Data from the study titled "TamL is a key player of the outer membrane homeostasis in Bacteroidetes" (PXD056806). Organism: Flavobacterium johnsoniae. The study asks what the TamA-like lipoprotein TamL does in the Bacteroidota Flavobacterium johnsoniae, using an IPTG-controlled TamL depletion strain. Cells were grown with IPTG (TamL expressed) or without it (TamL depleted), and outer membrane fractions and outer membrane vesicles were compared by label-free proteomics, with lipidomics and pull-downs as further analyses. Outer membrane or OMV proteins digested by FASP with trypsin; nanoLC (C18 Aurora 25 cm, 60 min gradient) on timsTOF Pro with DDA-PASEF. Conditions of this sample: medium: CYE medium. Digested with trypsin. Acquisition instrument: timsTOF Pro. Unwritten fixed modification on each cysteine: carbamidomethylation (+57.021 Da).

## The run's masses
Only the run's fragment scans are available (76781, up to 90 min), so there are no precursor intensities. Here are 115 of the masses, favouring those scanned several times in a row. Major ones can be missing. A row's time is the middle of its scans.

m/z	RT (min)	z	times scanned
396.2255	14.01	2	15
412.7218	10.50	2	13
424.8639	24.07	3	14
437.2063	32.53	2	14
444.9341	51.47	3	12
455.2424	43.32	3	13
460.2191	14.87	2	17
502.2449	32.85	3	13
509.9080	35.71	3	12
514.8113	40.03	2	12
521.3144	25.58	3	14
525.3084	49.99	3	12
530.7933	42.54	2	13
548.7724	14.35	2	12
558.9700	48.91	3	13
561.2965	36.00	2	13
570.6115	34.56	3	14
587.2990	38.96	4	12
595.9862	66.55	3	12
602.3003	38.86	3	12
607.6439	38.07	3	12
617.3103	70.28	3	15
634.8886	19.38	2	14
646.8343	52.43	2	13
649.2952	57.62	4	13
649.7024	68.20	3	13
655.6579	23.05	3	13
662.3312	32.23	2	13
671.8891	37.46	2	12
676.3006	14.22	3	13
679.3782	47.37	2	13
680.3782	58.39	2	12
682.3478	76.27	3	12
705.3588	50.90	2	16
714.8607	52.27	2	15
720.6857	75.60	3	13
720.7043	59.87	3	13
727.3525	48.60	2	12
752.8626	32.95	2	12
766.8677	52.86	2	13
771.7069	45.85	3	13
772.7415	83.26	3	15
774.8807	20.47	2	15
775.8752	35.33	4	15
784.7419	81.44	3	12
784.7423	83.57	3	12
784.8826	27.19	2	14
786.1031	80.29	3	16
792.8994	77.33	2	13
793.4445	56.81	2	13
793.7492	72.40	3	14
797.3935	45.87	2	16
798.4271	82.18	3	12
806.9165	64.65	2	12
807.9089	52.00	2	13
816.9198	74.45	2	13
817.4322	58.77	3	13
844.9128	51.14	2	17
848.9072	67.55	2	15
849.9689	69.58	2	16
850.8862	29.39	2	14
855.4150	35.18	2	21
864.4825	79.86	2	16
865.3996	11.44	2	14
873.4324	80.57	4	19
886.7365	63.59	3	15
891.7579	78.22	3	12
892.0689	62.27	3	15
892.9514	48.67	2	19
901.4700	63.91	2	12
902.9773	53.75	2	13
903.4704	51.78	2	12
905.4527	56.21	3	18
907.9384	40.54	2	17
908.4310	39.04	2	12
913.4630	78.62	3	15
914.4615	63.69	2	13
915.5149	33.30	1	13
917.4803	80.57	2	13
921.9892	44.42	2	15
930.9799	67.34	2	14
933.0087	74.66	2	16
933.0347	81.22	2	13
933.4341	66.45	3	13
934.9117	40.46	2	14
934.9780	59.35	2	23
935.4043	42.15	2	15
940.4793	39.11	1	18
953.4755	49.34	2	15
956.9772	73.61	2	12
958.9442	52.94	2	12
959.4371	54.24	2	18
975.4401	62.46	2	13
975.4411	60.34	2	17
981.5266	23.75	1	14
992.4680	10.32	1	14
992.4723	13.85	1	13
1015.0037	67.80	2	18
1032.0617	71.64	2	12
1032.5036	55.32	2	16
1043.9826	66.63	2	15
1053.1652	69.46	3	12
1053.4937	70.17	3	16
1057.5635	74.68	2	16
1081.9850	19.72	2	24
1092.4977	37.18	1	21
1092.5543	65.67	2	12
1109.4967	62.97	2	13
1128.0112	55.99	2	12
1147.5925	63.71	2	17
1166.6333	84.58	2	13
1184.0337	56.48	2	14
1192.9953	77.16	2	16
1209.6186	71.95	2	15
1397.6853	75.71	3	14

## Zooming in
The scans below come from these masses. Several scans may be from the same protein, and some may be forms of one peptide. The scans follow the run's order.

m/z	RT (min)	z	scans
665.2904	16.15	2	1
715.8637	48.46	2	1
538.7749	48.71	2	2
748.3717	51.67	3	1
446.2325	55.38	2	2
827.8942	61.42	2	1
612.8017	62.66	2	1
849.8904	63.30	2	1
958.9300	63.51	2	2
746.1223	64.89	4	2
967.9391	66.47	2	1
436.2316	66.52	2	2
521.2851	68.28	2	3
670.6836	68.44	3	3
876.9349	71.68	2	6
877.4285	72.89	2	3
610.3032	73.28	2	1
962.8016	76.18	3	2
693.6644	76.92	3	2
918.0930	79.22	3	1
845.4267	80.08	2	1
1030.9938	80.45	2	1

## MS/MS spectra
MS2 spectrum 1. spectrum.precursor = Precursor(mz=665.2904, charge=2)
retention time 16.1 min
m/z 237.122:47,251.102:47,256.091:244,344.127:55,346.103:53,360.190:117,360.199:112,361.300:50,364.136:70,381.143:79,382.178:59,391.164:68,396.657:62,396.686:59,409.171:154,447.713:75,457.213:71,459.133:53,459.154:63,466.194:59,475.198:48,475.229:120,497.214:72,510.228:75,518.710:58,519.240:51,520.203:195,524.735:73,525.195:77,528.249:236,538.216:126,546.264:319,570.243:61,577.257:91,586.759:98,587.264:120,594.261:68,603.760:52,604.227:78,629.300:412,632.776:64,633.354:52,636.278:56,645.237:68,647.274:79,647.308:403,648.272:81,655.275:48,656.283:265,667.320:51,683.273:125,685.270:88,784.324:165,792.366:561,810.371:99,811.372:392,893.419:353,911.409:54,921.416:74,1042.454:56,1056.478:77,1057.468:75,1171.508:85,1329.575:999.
Possible peptides: {"GTDYTYT[Dehydrated]ADGQR": "85%"}
Peaks accounted for: 256.091 (b3-H2O), 360.199 (y3), 396.686 (y7²⁺), 457.213 (y4-H2O), 475.229 (y4), 520.203 (b5-H2O), 528.249 (y5-H2O), 538.216 (b5), 546.264 (y5), 577.257 (y10-H2O²⁺), 629.300 (y6), 656.283 (p-H2O²⁺), 683.273 (b6-H2O), 784.324 (b7), 792.366 (y7), 893.419 (y8), 1056.478 (y9), 1171.508 (y10), 1329.575 (p)

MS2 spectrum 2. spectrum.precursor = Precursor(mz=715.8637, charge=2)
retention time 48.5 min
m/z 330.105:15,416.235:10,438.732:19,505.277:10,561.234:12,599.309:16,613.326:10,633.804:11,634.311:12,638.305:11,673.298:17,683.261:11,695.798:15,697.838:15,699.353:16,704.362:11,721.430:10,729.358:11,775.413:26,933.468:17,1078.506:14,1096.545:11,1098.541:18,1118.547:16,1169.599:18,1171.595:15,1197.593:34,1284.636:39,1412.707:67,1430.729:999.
Possible peptides: {"RVPYSTATGYTSK": "90%"}
Peaks accounted for: 438.732 (b8²⁺), 599.309 (b11²⁺), 633.804 (b12-H2O²⁺), 634.311 (b12-NH3²⁺), 638.305 (y6-H2O), 704.362 (b6), 775.413 (b7), 933.468 (b9), 1078.506 (y10), 1096.545 (b10), 1169.599 (a11), 1197.593 (b11), 1284.636 (b12), 1430.729 (p)

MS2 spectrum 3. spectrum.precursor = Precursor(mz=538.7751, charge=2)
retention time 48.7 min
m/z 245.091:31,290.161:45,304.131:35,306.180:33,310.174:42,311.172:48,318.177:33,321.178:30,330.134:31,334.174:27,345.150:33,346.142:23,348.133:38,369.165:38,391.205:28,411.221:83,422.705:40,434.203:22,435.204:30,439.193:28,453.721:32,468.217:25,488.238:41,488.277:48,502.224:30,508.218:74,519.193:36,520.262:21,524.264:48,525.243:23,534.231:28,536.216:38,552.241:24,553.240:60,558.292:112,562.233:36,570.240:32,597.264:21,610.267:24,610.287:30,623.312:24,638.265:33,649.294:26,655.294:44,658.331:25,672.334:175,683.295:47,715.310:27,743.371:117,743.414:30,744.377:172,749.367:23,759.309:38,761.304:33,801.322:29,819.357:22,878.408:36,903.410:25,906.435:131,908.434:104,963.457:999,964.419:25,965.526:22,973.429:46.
Possible peptides: {"IGYANFTYK": "99%"}
Peaks accounted for: 306.180 (a3), 310.174 (y2), 334.174 (b3), 411.221 (y3), 434.203 (int. ANFT), 453.721 (y7²⁺), 502.224 (b5-NH3), 558.292 (y4), 649.294 (b6-NH3), 672.334 (y5), 743.371 (y6), 749.367 (b7-H2O), 906.435 (y7), 963.457 (y8)

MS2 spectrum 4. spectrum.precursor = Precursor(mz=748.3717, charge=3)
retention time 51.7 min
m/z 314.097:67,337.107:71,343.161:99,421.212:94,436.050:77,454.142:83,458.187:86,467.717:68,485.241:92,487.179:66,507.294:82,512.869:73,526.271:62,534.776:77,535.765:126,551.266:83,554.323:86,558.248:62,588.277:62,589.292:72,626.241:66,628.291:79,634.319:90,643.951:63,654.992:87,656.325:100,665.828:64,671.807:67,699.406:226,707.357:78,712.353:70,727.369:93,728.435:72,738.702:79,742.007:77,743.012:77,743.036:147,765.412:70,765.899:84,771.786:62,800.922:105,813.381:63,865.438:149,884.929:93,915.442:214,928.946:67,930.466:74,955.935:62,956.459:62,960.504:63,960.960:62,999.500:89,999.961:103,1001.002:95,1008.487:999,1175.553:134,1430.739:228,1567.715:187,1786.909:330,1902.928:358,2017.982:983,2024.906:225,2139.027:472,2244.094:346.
Possible peptides: {"NINDGEAVRVPYSTATGYTSK": "99%"}
Peaks accounted for: 343.161 (int. IND), 485.241 (b9²⁺), 526.271 (b10-NH3²⁺), 534.776 (b10²⁺), 588.277 (y11²⁺), 626.241 (b6-NH3), 656.325 (y6), 707.357 (y13-NH3²⁺), 727.369 (y7), 765.412 (y14²⁺), 800.922 (y15²⁺), 813.381 (b8), 865.438 (y16²⁺), 915.442 (y9), 999.500 (y19-H2O²⁺), 999.961 (y19-NH3²⁺), 1008.487 (y19²⁺), 1175.553 (y11), 1430.739 (y13), 1786.909 (y17)

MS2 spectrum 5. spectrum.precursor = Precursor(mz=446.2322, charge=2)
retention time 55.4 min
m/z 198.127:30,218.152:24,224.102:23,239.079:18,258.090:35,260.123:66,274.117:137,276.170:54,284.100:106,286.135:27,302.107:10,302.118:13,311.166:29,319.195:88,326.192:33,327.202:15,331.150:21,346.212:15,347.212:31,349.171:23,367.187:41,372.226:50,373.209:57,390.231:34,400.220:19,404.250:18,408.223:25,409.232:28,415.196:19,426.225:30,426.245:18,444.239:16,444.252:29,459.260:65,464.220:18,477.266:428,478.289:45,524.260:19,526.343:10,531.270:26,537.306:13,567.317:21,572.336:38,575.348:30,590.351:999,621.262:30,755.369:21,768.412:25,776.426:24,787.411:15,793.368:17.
Possible peptides: {"DWLSATAK": "99%"}
Peaks accounted for: 218.152 (y2), 260.123 (int. SAT), 274.117 (a2), 284.100 (b2-H2O), 302.118 (b2), 319.195 (y3), 372.226 (y4-H2O), 373.209 (y4-NH3), 390.231 (y4), 415.196 (b3), 459.260 (y5-H2O), 477.266 (y5), 572.336 (y6-H2O), 590.351 (y6), 776.426 (y7)

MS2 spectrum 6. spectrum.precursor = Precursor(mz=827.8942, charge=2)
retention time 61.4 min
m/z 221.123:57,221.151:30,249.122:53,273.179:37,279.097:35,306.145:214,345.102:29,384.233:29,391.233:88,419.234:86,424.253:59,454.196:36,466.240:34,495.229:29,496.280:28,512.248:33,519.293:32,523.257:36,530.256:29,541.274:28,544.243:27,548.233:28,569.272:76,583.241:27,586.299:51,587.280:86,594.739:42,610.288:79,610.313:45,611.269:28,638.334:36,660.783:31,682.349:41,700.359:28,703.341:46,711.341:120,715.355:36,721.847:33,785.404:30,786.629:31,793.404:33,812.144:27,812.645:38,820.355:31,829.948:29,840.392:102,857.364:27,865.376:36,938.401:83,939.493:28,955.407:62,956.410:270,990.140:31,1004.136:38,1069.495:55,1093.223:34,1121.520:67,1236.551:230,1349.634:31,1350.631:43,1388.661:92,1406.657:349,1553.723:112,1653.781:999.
Possible peptides: {"TFGIN[Ammonia-loss]ALDETSGYQR": "75%"}
Peaks accounted for: 249.122 (b2), 306.145 (b3), 391.233 (a4), 419.234 (b4), 466.240 (y3), 523.257 (y4), 569.272 (b6-H2O), 587.280 (b6), 610.288 (y5), 682.349 (b7-H2O), 700.359 (b7), 711.341 (y6), 840.392 (y7), 938.401 (y8-NH3), 955.407 (y8), 1121.520 (y10-H2O), 1236.551 (y11), 1349.634 (y12), 1350.631 (y12+i), 1388.661 (y13-H2O), 1406.657 (y13), 1553.723 (y14)

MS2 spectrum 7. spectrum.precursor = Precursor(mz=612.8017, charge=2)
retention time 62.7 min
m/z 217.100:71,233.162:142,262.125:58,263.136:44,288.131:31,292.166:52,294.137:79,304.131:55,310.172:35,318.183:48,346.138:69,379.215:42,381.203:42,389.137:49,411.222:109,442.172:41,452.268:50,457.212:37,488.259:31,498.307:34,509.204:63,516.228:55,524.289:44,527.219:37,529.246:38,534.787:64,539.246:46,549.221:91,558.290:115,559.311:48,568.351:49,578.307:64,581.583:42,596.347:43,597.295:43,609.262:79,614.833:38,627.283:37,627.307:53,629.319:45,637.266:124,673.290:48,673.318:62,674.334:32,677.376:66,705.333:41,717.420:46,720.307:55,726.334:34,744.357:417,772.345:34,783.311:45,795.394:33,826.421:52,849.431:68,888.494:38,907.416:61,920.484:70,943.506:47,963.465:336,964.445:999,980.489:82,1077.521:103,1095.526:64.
Relative to scan 3, the neutral mass is about 148.05 Da heavier. Shared peaks include scan 3's y2, y3 and y4.
Possible peptides: {"FIGYAN[Deamidated]FTYK": "99%"}
Peaks accounted for: 233.162 (a2), 292.166 (y2-H2O), 310.172 (y2), 318.183 (b3), 411.222 (y3), 558.290 (y4), 673.318 (y5), 744.357 (y6), 907.416 (y7), 964.445 (y8), 1077.521 (y9)

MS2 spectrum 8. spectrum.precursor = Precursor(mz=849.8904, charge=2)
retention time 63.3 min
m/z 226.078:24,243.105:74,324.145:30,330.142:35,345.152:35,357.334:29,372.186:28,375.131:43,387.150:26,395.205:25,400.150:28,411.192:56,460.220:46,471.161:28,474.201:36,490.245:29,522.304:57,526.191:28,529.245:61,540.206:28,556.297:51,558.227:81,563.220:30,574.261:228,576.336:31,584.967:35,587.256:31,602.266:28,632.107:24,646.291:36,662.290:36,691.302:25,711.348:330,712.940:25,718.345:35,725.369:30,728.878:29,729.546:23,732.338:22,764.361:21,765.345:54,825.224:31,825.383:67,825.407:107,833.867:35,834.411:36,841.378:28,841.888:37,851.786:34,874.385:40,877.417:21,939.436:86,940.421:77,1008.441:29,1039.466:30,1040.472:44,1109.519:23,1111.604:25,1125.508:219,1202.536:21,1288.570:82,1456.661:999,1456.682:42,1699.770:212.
Possible peptides: {"NGAPAYWNNPYFER": "99%"}
Peaks accounted for: 226.078 (b3-NH3), 243.105 (b3), 411.192 (b5), 574.261 (b6), 711.348 (y5), 764.361 (y12²⁺), 825.383 (y6), 841.378 (p-NH3²⁺), 874.385 (b8), 939.436 (y7), 1125.508 (y8), 1288.570 (y9), 1456.661 (y11)

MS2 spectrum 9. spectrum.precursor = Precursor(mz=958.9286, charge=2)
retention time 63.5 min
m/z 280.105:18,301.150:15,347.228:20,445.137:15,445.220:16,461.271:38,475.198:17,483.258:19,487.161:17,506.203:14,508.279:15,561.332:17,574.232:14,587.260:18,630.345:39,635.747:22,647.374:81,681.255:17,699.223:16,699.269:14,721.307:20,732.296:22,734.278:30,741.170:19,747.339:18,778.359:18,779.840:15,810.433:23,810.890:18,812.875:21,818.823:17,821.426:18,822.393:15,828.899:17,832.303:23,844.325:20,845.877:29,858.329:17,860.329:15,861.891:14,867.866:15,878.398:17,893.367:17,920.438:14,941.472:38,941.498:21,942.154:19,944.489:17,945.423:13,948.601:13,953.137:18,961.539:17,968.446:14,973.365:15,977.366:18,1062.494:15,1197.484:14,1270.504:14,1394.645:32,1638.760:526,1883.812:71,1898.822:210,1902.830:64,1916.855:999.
Possible peptides: {"YDPFNNN[Ammonia-loss]QMYSVNSIK": "20%", "YDPFN[Ammonia-loss]NNQMYSVNSIK": "20%", "YDPFNN[Ammonia-loss]NQMYSVNSIK": "20%", "YDPFNNNQ[Ammonia-loss]MYSVNSIK": "10%"}
The fragments leave the site open.
Peaks accounted for, taking the likeliest candidate: 301.150 (int. SVN), 347.228 (y3), 461.271 (y4), 630.345 (y6-NH3), 647.374 (y6), 734.278 (b6-NH3), 810.433 (y7), 810.890 (y14-H2O²⁺), 941.472 (y8), 1270.504 (b10), 1394.645 (y12), 1638.760 (y14), 1916.855 (p)

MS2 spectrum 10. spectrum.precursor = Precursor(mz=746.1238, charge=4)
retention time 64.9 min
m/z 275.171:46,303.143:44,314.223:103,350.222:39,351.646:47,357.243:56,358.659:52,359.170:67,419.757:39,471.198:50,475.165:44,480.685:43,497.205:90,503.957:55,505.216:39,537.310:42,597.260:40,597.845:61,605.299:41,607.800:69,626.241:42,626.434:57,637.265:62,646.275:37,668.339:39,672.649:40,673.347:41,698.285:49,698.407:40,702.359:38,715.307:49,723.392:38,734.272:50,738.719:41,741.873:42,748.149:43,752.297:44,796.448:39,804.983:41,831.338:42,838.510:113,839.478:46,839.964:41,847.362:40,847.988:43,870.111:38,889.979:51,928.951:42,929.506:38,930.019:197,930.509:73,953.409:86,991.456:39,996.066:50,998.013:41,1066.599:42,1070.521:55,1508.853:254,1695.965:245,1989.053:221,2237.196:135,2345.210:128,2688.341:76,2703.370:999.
Possible peptides: {"YDPFNNNQMYSVNSIKNNPDLRPIK": "90%"}
Peaks accounted for: 357.243 (y3), 359.170 (int. PFN), 419.757 (y7²⁺), 505.216 (b4-H2O), 597.845 (y10²⁺), 626.434 (y5), 637.265 (b5), 734.272 (b6-NH3), 741.873 (p-NH3⁴⁺), 838.510 (y7), 839.478 (y15-NH3²⁺), 847.988 (y15²⁺), 929.506 (y16²⁺), 1066.599 (y9), 1508.853 (y13), 1989.053 (y17), 2345.210 (y20), 2703.370 (y23)

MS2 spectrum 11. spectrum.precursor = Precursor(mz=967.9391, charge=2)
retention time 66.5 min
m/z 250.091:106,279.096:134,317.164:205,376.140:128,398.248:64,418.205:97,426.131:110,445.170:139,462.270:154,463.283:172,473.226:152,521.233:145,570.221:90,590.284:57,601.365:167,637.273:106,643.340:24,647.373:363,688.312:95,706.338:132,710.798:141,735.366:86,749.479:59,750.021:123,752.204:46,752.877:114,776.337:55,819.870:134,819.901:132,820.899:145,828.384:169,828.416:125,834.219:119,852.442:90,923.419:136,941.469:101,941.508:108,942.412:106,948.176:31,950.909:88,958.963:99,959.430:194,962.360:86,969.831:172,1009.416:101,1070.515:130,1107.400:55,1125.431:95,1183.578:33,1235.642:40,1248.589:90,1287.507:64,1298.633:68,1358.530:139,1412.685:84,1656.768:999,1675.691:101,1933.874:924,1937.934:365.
Possible peptides: {"YDPFNNNQ[Deamidated]MYSVNSIK": "25%", "YDPFNNNQMYSVNSIK picked at isotope +1": "25%", "YDPFNN[Deamidated]NQMYSVNSIK": "5%"}
Peaks accounted for, taking the likeliest candidate: 279.096 (b2), 637.273 (b5), 647.373 (y6), 819.870 (y14-H2O²⁺), 941.469 (y8), 959.430 (p-NH3²⁺), 1070.515 (y9), 1107.400 (b9-H2O), 1125.431 (b9), 1656.768 (y14), 1675.691 (b14)

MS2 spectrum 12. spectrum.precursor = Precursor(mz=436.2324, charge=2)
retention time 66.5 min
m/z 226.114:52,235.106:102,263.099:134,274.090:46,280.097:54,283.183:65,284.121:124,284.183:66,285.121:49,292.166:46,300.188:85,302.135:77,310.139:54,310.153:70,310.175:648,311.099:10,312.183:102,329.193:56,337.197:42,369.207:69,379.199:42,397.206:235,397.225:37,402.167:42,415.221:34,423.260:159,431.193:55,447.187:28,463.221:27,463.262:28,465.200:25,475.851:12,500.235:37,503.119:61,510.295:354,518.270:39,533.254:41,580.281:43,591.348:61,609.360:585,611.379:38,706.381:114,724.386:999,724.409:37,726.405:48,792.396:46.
Possible peptides: {"FDVSLYK": "99%"}
Peaks accounted for: 235.106 (a2), 263.099 (b2), 284.121 (int. DVS-H2O), 292.166 (y2-H2O), 302.135 (int. DVS), 310.175 (y2), 415.221 (int. DVSL), 423.260 (y3), 431.193 (b4-H2O), 510.295 (y4), 591.348 (y5-H2O), 609.360 (y5), 706.381 (y6-H2O), 724.386 (y6)

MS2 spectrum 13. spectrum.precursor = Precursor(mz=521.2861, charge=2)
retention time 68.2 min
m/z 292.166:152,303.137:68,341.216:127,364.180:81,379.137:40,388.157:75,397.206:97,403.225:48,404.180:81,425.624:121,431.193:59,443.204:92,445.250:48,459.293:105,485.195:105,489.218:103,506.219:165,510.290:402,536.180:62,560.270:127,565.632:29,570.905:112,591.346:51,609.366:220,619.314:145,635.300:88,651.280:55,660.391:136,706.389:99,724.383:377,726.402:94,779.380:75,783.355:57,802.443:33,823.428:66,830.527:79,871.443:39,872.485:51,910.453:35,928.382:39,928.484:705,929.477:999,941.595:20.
Against scan 12, this peptide measures about 170.11 Da heavier. Shared peaks include scan 12's y4, y5 and y6.
Possible peptides: {"IGFDVSLYK": "99%"}
Peaks accounted for: 292.166 (y2-H2O), 510.290 (y4), 591.346 (y5-H2O), 609.366 (y5), 619.314 (b6), 706.389 (y6-H2O), 724.383 (y6), 871.443 (y7), 910.453 (y8-H2O), 928.484 (y8)

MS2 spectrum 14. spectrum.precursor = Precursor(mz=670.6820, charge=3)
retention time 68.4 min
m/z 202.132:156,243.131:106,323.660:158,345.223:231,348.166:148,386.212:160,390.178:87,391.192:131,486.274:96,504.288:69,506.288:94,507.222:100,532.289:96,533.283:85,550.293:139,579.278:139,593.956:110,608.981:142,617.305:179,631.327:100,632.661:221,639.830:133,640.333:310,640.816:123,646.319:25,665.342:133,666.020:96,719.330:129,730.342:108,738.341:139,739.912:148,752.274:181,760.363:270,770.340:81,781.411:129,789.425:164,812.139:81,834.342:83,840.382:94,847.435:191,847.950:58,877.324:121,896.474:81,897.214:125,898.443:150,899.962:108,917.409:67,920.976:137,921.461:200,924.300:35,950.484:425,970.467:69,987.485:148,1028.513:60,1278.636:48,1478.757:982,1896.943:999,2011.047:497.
Possible peptides: {"IGFDVSLYKNINDGEAVR": "90%"}
Peaks accounted for: 323.660 (y6²⁺), 345.223 (y3), 639.830 (y11²⁺), 646.319 (y6), 760.363 (y7), 789.425 (y14²⁺), 970.467 (y9-NH3), 987.485 (y9), 1278.636 (y11), 1478.757 (y13), 1896.943 (y17)

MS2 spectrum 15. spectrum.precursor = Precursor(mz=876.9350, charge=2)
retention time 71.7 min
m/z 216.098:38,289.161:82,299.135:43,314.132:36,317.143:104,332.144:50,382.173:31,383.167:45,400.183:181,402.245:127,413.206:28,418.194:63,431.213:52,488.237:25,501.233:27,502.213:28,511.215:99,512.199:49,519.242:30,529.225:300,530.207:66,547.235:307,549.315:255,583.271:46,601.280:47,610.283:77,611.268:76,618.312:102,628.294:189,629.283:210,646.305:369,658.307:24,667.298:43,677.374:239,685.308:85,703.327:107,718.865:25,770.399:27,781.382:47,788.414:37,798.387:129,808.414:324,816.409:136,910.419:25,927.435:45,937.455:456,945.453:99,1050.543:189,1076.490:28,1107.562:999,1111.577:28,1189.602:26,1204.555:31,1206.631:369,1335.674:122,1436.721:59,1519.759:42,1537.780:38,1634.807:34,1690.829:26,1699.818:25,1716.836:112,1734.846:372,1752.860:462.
Possible peptides: {"TNTTEVGLEMQFLNR": "99%"}
Peaks accounted for: 216.098 (b2), 289.161 (y2), 299.135 (b3-H2O), 317.143 (b3), 332.144 (int. TTE), 400.183 (b4-H2O), 402.245 (y3), 418.194 (b4), 431.213 (int. TTEV), 519.242 (a5), 529.225 (b5-H2O), 530.207 (b5-NH3), 547.235 (b5), 549.315 (y4), 618.312 (a6), 628.294 (b6-H2O), 629.283 (b6-NH3), 646.305 (b6), 677.374 (y5), 703.327 (b7), 718.865 (y12²⁺), 788.414 (a8), 808.414 (y6), 816.409 (b8), 927.435 (b9-H2O), 937.455 (y7), 945.453 (b9), 1050.543 (y8), 1076.490 (b10), 1107.562 (y9), 1189.602 (y10-NH3), 1204.555 (b11), 1206.631 (y10), 1335.674 (y11), 1436.721 (y12), 1519.759 (y13-H2O), 1537.780 (y13), 1752.860 (p)

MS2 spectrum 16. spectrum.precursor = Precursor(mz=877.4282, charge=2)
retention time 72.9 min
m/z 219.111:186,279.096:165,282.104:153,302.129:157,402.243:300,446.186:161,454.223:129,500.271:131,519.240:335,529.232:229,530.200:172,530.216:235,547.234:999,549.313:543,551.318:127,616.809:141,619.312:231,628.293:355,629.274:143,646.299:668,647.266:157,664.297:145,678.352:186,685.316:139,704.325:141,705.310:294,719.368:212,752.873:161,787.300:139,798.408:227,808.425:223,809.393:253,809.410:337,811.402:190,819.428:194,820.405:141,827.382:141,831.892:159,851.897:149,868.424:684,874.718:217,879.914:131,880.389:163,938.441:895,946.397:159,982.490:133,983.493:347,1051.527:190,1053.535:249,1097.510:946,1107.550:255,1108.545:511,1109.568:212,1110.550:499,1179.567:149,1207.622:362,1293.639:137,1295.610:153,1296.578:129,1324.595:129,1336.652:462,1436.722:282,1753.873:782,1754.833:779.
Relative to scan 15, the neutral mass is about 0.99 Da heavier. Recurring here: that scan's b5, b6, y3 and y4. Shifted by that mass: that scan's y5 to 678.352, y6 to 809.393, y7 to 938.441, y8 to 1051.527, y9 to 1108.545.
Possible peptides: {"TNTTEVGLEMQ[Deamidated]FLNR": "99%"}
Peaks accounted for: 402.243 (y3), 446.186 (int. NTTE), 519.240 (a5), 529.232 (b5-H2O), 530.216 (b5-NH3), 547.234 (b5), 549.313 (y4), 628.293 (b6-H2O), 629.274 (b6-NH3), 646.299 (b6), 678.352 (y5), 685.316 (b7-H2O), 719.368 (y12²⁺), 798.408 (b8-H2O), 809.393 (y6), 868.424 (p-H2O²⁺), 938.441 (y7), 1051.527 (y8), 1108.545 (y9), 1207.622 (y10), 1336.652 (y11)

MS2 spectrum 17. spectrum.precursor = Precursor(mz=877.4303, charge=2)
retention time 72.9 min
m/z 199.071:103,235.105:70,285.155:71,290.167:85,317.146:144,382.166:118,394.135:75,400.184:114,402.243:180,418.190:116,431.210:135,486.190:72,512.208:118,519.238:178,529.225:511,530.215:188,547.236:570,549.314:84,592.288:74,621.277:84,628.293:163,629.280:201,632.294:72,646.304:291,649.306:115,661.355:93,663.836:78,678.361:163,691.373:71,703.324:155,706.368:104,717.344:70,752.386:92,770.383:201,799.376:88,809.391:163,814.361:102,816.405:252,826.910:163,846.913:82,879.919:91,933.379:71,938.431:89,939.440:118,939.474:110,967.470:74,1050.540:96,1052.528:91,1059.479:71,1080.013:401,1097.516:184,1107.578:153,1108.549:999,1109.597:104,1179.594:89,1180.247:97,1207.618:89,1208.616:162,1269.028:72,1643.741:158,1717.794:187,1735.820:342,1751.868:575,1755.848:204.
Same precursor as scan 16 and at about the same time. Recurring here: scan 16's b6, y3, y4, y5, y6, y7, y9 and y10.
Possible peptides: {"TNTTEVGLEMQ[Deamidated]FLNR": "98%"}
Peaks accounted for: 199.071 (b2-NH3), 317.146 (b3), 400.184 (b4-H2O), 402.243 (y3), 418.190 (b4), 431.210 (int. TTEV), 519.238 (a5), 529.225 (b5-H2O), 530.215 (b5-NH3), 547.236 (b5), 549.314 (y4), 628.293 (b6-H2O), 629.280 (b6-NH3), 646.304 (b6), 678.361 (y5), 703.324 (b7), 799.376 (b8-NH3), 809.391 (y6), 816.405 (b8), 826.910 (y14²⁺), 938.431 (y7), 1059.479 (b10-NH3), 1108.549 (y9), 1207.618 (y10)

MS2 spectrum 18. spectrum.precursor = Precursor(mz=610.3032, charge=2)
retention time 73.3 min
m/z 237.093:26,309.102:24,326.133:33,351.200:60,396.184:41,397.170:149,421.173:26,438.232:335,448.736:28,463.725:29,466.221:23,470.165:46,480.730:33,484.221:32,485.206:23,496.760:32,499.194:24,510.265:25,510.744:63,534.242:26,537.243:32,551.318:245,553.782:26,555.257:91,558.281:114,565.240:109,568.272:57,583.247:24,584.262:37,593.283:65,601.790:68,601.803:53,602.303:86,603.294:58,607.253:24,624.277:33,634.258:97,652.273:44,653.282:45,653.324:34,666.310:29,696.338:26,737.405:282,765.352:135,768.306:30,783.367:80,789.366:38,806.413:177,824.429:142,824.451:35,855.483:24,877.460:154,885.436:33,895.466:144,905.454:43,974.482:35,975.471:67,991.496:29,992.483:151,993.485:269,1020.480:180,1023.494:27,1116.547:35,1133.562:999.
Possible peptides: {"NID[Dehydrated]ASWLSFGK": "65%", "NIDAS[Dehydrated]WLSFGK": "25%"}
The fragments leave the site open.
Peaks accounted for, taking the likeliest candidate: 351.200 (y3), 396.184 (b4), 438.232 (y4), 551.318 (y5), 601.790 (p-NH3²⁺), 652.273 (b6-NH3), 737.405 (y6), 765.352 (b7-NH3), 806.413 (y7-H2O), 824.429 (y7), 877.460 (y8-H2O), 895.466 (y8), 974.482 (y9-H2O), 975.471 (y9-NH3), 992.483 (y9)

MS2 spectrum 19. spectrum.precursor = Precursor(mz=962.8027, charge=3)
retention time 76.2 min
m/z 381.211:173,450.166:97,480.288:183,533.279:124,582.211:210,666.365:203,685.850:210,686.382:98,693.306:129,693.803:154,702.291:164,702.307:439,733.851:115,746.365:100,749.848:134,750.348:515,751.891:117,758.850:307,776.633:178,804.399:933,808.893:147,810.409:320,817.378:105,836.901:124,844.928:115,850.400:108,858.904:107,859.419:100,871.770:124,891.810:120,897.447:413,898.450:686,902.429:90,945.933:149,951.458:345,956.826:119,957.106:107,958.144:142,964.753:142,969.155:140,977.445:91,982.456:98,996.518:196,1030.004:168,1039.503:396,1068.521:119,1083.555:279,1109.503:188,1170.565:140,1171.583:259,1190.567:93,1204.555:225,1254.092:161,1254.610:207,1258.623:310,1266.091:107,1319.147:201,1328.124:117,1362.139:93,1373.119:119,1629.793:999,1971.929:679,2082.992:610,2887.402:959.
Possible peptides: {"RDAFSNLPADDNSLISSSVSGSWVFSK": "90%"}
Peaks accounted for: 381.211 (y3), 480.288 (y4), 533.279 (y10-H2O²⁺), 666.365 (y5), 685.850 (y13²⁺), 693.306 (b13-H2O²⁺), 693.803 (b13-NH3²⁺), 702.307 (b13²⁺), 749.848 (b14-H2O²⁺), 750.348 (b14-NH3²⁺), 758.850 (b14²⁺), 804.399 (b7), 810.409 (y7), 850.400 (b16-NH3²⁺), 858.904 (b16²⁺), 897.447 (y8), 902.429 (b17²⁺), 945.933 (b18²⁺), 996.518 (y9), 1030.004 (b20-H2O²⁺), 1083.555 (y10), 1170.565 (y11), 1190.567 (y23-NH3²⁺), 1362.139 (b26-NH3²⁺), 1629.793 (b15), 1971.929 (b19-H2O), 2082.992 (y20)

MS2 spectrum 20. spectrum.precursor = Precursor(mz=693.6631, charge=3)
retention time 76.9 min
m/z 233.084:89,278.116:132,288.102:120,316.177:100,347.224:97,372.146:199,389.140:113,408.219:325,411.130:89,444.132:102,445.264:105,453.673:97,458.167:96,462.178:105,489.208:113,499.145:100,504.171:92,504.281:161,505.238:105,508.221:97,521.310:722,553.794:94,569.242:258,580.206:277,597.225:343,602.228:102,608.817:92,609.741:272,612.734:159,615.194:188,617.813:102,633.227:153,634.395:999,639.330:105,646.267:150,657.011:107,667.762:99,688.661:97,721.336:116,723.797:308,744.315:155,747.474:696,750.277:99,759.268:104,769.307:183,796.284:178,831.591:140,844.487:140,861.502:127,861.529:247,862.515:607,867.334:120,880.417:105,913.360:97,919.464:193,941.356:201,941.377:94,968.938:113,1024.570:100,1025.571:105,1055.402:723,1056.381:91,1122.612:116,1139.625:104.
Possible peptides: {"YN[Deamidated]GNFSEQNYNLLLNFK": "70%", "YNGN[Deamidated]FSEQNYNLLLNFK": "25%"}
The fragments leave the site open.
Peaks accounted for, taking the likeliest candidate: 408.219 (y3), 504.281 (y4-NH3), 505.238 (int. NYNL), 521.310 (y4), 580.206 (b5-NH3), 597.225 (b5), 634.395 (y5), 747.474 (y6), 796.284 (b7-NH3), 844.487 (y7-NH3), 861.529 (y7), 913.360 (a8), 941.356 (b8), 1024.570 (y8), 1025.571 (y8+i), 1055.402 (b9)

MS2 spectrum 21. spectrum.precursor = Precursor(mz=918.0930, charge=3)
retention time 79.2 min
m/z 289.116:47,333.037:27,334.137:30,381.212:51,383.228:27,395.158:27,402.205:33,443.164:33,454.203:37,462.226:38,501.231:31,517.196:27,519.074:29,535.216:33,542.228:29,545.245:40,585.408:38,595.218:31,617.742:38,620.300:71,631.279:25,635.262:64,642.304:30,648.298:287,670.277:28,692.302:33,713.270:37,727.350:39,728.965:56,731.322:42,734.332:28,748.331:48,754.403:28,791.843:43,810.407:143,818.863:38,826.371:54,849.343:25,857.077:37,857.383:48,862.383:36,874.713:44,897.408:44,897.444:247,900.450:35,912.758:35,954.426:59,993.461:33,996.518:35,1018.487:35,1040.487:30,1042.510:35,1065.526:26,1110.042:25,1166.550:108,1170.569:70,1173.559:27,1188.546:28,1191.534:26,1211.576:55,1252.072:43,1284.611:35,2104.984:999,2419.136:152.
Possible peptides: {"DAFSNLPADDNSLISSSVSGSWVFSK + a sodium ion in place of a proton (+21.982 Da) (site open)": "40%"}
Peaks accounted for: 334.137 (b3), 381.212 (y3), 517.196 (b5-H2O), 535.216 (b5), 620.300 (y12-H2O²⁺), 631.279 (b6-NH3), 648.298 (b6), 727.350 (b7-H2O), 810.407 (y7), 897.444 (y8), 900.450 (y17²⁺), 996.518 (y9), 1065.526 (y10-H2O), 1166.550 (y22²⁺), 1170.569 (y11), 2104.984 (y20), 2419.136 (y23)

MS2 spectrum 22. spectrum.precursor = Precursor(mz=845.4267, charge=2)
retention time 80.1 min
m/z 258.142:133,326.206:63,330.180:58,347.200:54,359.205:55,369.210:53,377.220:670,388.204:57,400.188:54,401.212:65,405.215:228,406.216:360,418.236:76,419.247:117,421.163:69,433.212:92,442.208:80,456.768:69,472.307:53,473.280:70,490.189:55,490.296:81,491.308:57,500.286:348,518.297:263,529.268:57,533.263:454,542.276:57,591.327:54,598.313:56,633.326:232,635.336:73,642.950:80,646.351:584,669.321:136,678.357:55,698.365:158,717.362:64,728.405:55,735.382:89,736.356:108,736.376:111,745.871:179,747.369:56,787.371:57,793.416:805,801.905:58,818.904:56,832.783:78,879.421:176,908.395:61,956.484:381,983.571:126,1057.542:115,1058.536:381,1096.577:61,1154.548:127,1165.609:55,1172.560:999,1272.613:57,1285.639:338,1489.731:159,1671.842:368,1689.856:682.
Possible peptides: {"SLGFLDTYFIDATAR": "99%"}
Peaks accounted for: 258.142 (b3), 330.180 (y3-NH3), 347.200 (y3), 377.220 (a4), 388.204 (y7-H2O²⁺), 401.212 (y4-NH3), 405.215 (b4), 418.236 (y4), 500.286 (b5-H2O), 518.297 (b5), 529.268 (y9²⁺), 533.263 (y5), 633.326 (b6), 646.351 (y6), 736.356 (y13-H2O²⁺), 793.416 (y7), 801.905 (y14²⁺), 879.421 (b8-H2O), 956.484 (y8), 1057.542 (y9), 1154.548 (y10-H2O), 1172.560 (y10), 1272.613 (b11), 1285.639 (y11), 1489.731 (y13), 1689.856 (p)

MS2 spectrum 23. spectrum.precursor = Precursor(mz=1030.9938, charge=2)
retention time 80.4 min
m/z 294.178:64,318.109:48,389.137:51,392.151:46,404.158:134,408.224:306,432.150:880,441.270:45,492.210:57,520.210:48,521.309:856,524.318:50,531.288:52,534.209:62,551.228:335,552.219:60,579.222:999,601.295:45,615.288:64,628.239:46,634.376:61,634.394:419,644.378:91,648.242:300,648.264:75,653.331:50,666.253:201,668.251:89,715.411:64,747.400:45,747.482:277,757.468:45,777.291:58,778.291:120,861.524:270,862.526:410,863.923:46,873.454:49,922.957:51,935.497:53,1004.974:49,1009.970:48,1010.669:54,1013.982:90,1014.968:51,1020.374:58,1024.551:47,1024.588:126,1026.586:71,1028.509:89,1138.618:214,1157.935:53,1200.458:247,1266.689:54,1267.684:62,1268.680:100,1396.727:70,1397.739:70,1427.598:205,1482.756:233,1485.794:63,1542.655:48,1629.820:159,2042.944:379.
Possible peptides: {"YN[Ammonia-loss]GNFSEQNYNLLLNFK": "40%", "YNGN[Ammonia-loss]FSEQNYNLLLNFK": "30%"}
The fragments leave the site open.
Peaks accounted for, taking the likeliest candidate: 294.178 (y2), 318.109 (b3), 404.158 (a4), 408.224 (y3), 432.150 (b4), 492.210 (int. FSEQ), 521.309 (y4), 551.228 (a5), 579.222 (b5), 634.394 (y5), 648.242 (b6-H2O), 666.253 (b6), 747.482 (y6), 777.291 (b7-H2O), 861.524 (y7), 863.923 (y14-NH3²⁺), 1020.374 (b9-NH3), 1024.588 (y8), 1138.618 (y9), 1200.458 (b10), 1266.689 (y10), 1267.684 (y10+i), 1427.598 (b12), 1482.756 (y12), 1629.820 (y13)

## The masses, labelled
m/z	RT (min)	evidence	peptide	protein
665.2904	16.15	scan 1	GTDYTYT[Dehydrated]ADGQR	SusC-like TonB-dependent receptor (A5FMY7)
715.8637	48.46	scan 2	RVPYSTATGYTSK	SusC-like TonB-dependent receptor (A5FMY7)
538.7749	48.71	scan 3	IGYANFTYK	SusC-like TonB-dependent receptor (A5FMY7)
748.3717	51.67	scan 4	NINDGEAVRVPYSTATGYTSK	SusC-like TonB-dependent receptor (A5FMY7)
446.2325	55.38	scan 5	DWLSATAK	SusC-like TonB-dependent receptor (A5FMY7)
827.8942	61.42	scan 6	TFGIN[Ammonia-loss]ALDETSGYQR (uncertain)	SusC-like TonB-dependent receptor (A5FMY7), if the peptide is right
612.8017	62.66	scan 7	FIGYAN[Deamidated]FTYK	SusC-like TonB-dependent receptor (A5FMY7)
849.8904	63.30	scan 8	NGAPAYWNNPYFER	SusC-like TonB-dependent receptor (A5FMY7)
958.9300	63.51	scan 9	YDPFNNN[Ammonia-loss]QMYSVNSIK (only a guess)	SusC-like TonB-dependent receptor (A5FMY7), if the peptide is right
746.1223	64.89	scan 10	YDPFNNNQMYSVNSIKNNPDLRPIK	SusC-like TonB-dependent receptor (A5FMY7)
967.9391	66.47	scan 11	YDPFNNNQ[Deamidated]MYSVNSIK (only a guess)	SusC-like TonB-dependent receptor (A5FMY7), if the peptide is right
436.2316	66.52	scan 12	FDVSLYK	SusC-like TonB-dependent receptor (A5FMY7)
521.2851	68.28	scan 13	IGFDVSLYK	SusC-like TonB-dependent receptor (A5FMY7)
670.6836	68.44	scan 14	IGFDVSLYKNINDGEAVR	SusC-like TonB-dependent receptor (A5FMY7)
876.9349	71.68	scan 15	TNTTEVGLEMQFLNR	SusC-like TonB-dependent receptor (A5FMY7)
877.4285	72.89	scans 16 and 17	TNTTEVGLEMQ[Deamidated]FLNR	SusC-like TonB-dependent receptor (A5FMY7)
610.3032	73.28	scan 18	NID[Dehydrated]ASWLSFGK (site uncertain)	SusC-like TonB-dependent receptor (A5FMY7)
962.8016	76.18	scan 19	RDAFSNLPADDNSLISSSVSGSWVFSK	SusC-like TonB-dependent receptor (A5FMY7)
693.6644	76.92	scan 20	YN[Deamidated]GNFSEQNYNLLLNFK (site uncertain)	SusC-like TonB-dependent receptor (A5FMY7)
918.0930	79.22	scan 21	DAFSNLPADDNSLISSSVSGSWVFSK + a sodium ion in place of a proton (+21.982 Da) (site open) (only a guess)	SusC-like TonB-dependent receptor (A5FMY7), if the peptide is right
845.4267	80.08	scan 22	SLGFLDTYFIDATAR	SusC-like TonB-dependent receptor (A5FMY7)
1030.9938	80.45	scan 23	YN[Ammonia-loss]GNFSEQNYNLLLNFK (only a guess)	SusC-like TonB-dependent receptor (A5FMY7), if the peptide is right

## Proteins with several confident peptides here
- Scans 1, 2, 3, 4, 5, 7, 8, 10, 12, 13, 14, 15, 16, 17, 18, 19, 20 and 22: 16 peptides of SusC-like TonB-dependent receptor (Fjoh_0403, A5FMY7). These scans cover residues 476-489, 501-510, 513-520, 557-573, 641-693, 717-756, 758-787 and 862-873 of its 1083 residues. Scans 6, 9, 11, 21 and 23 may belong here too.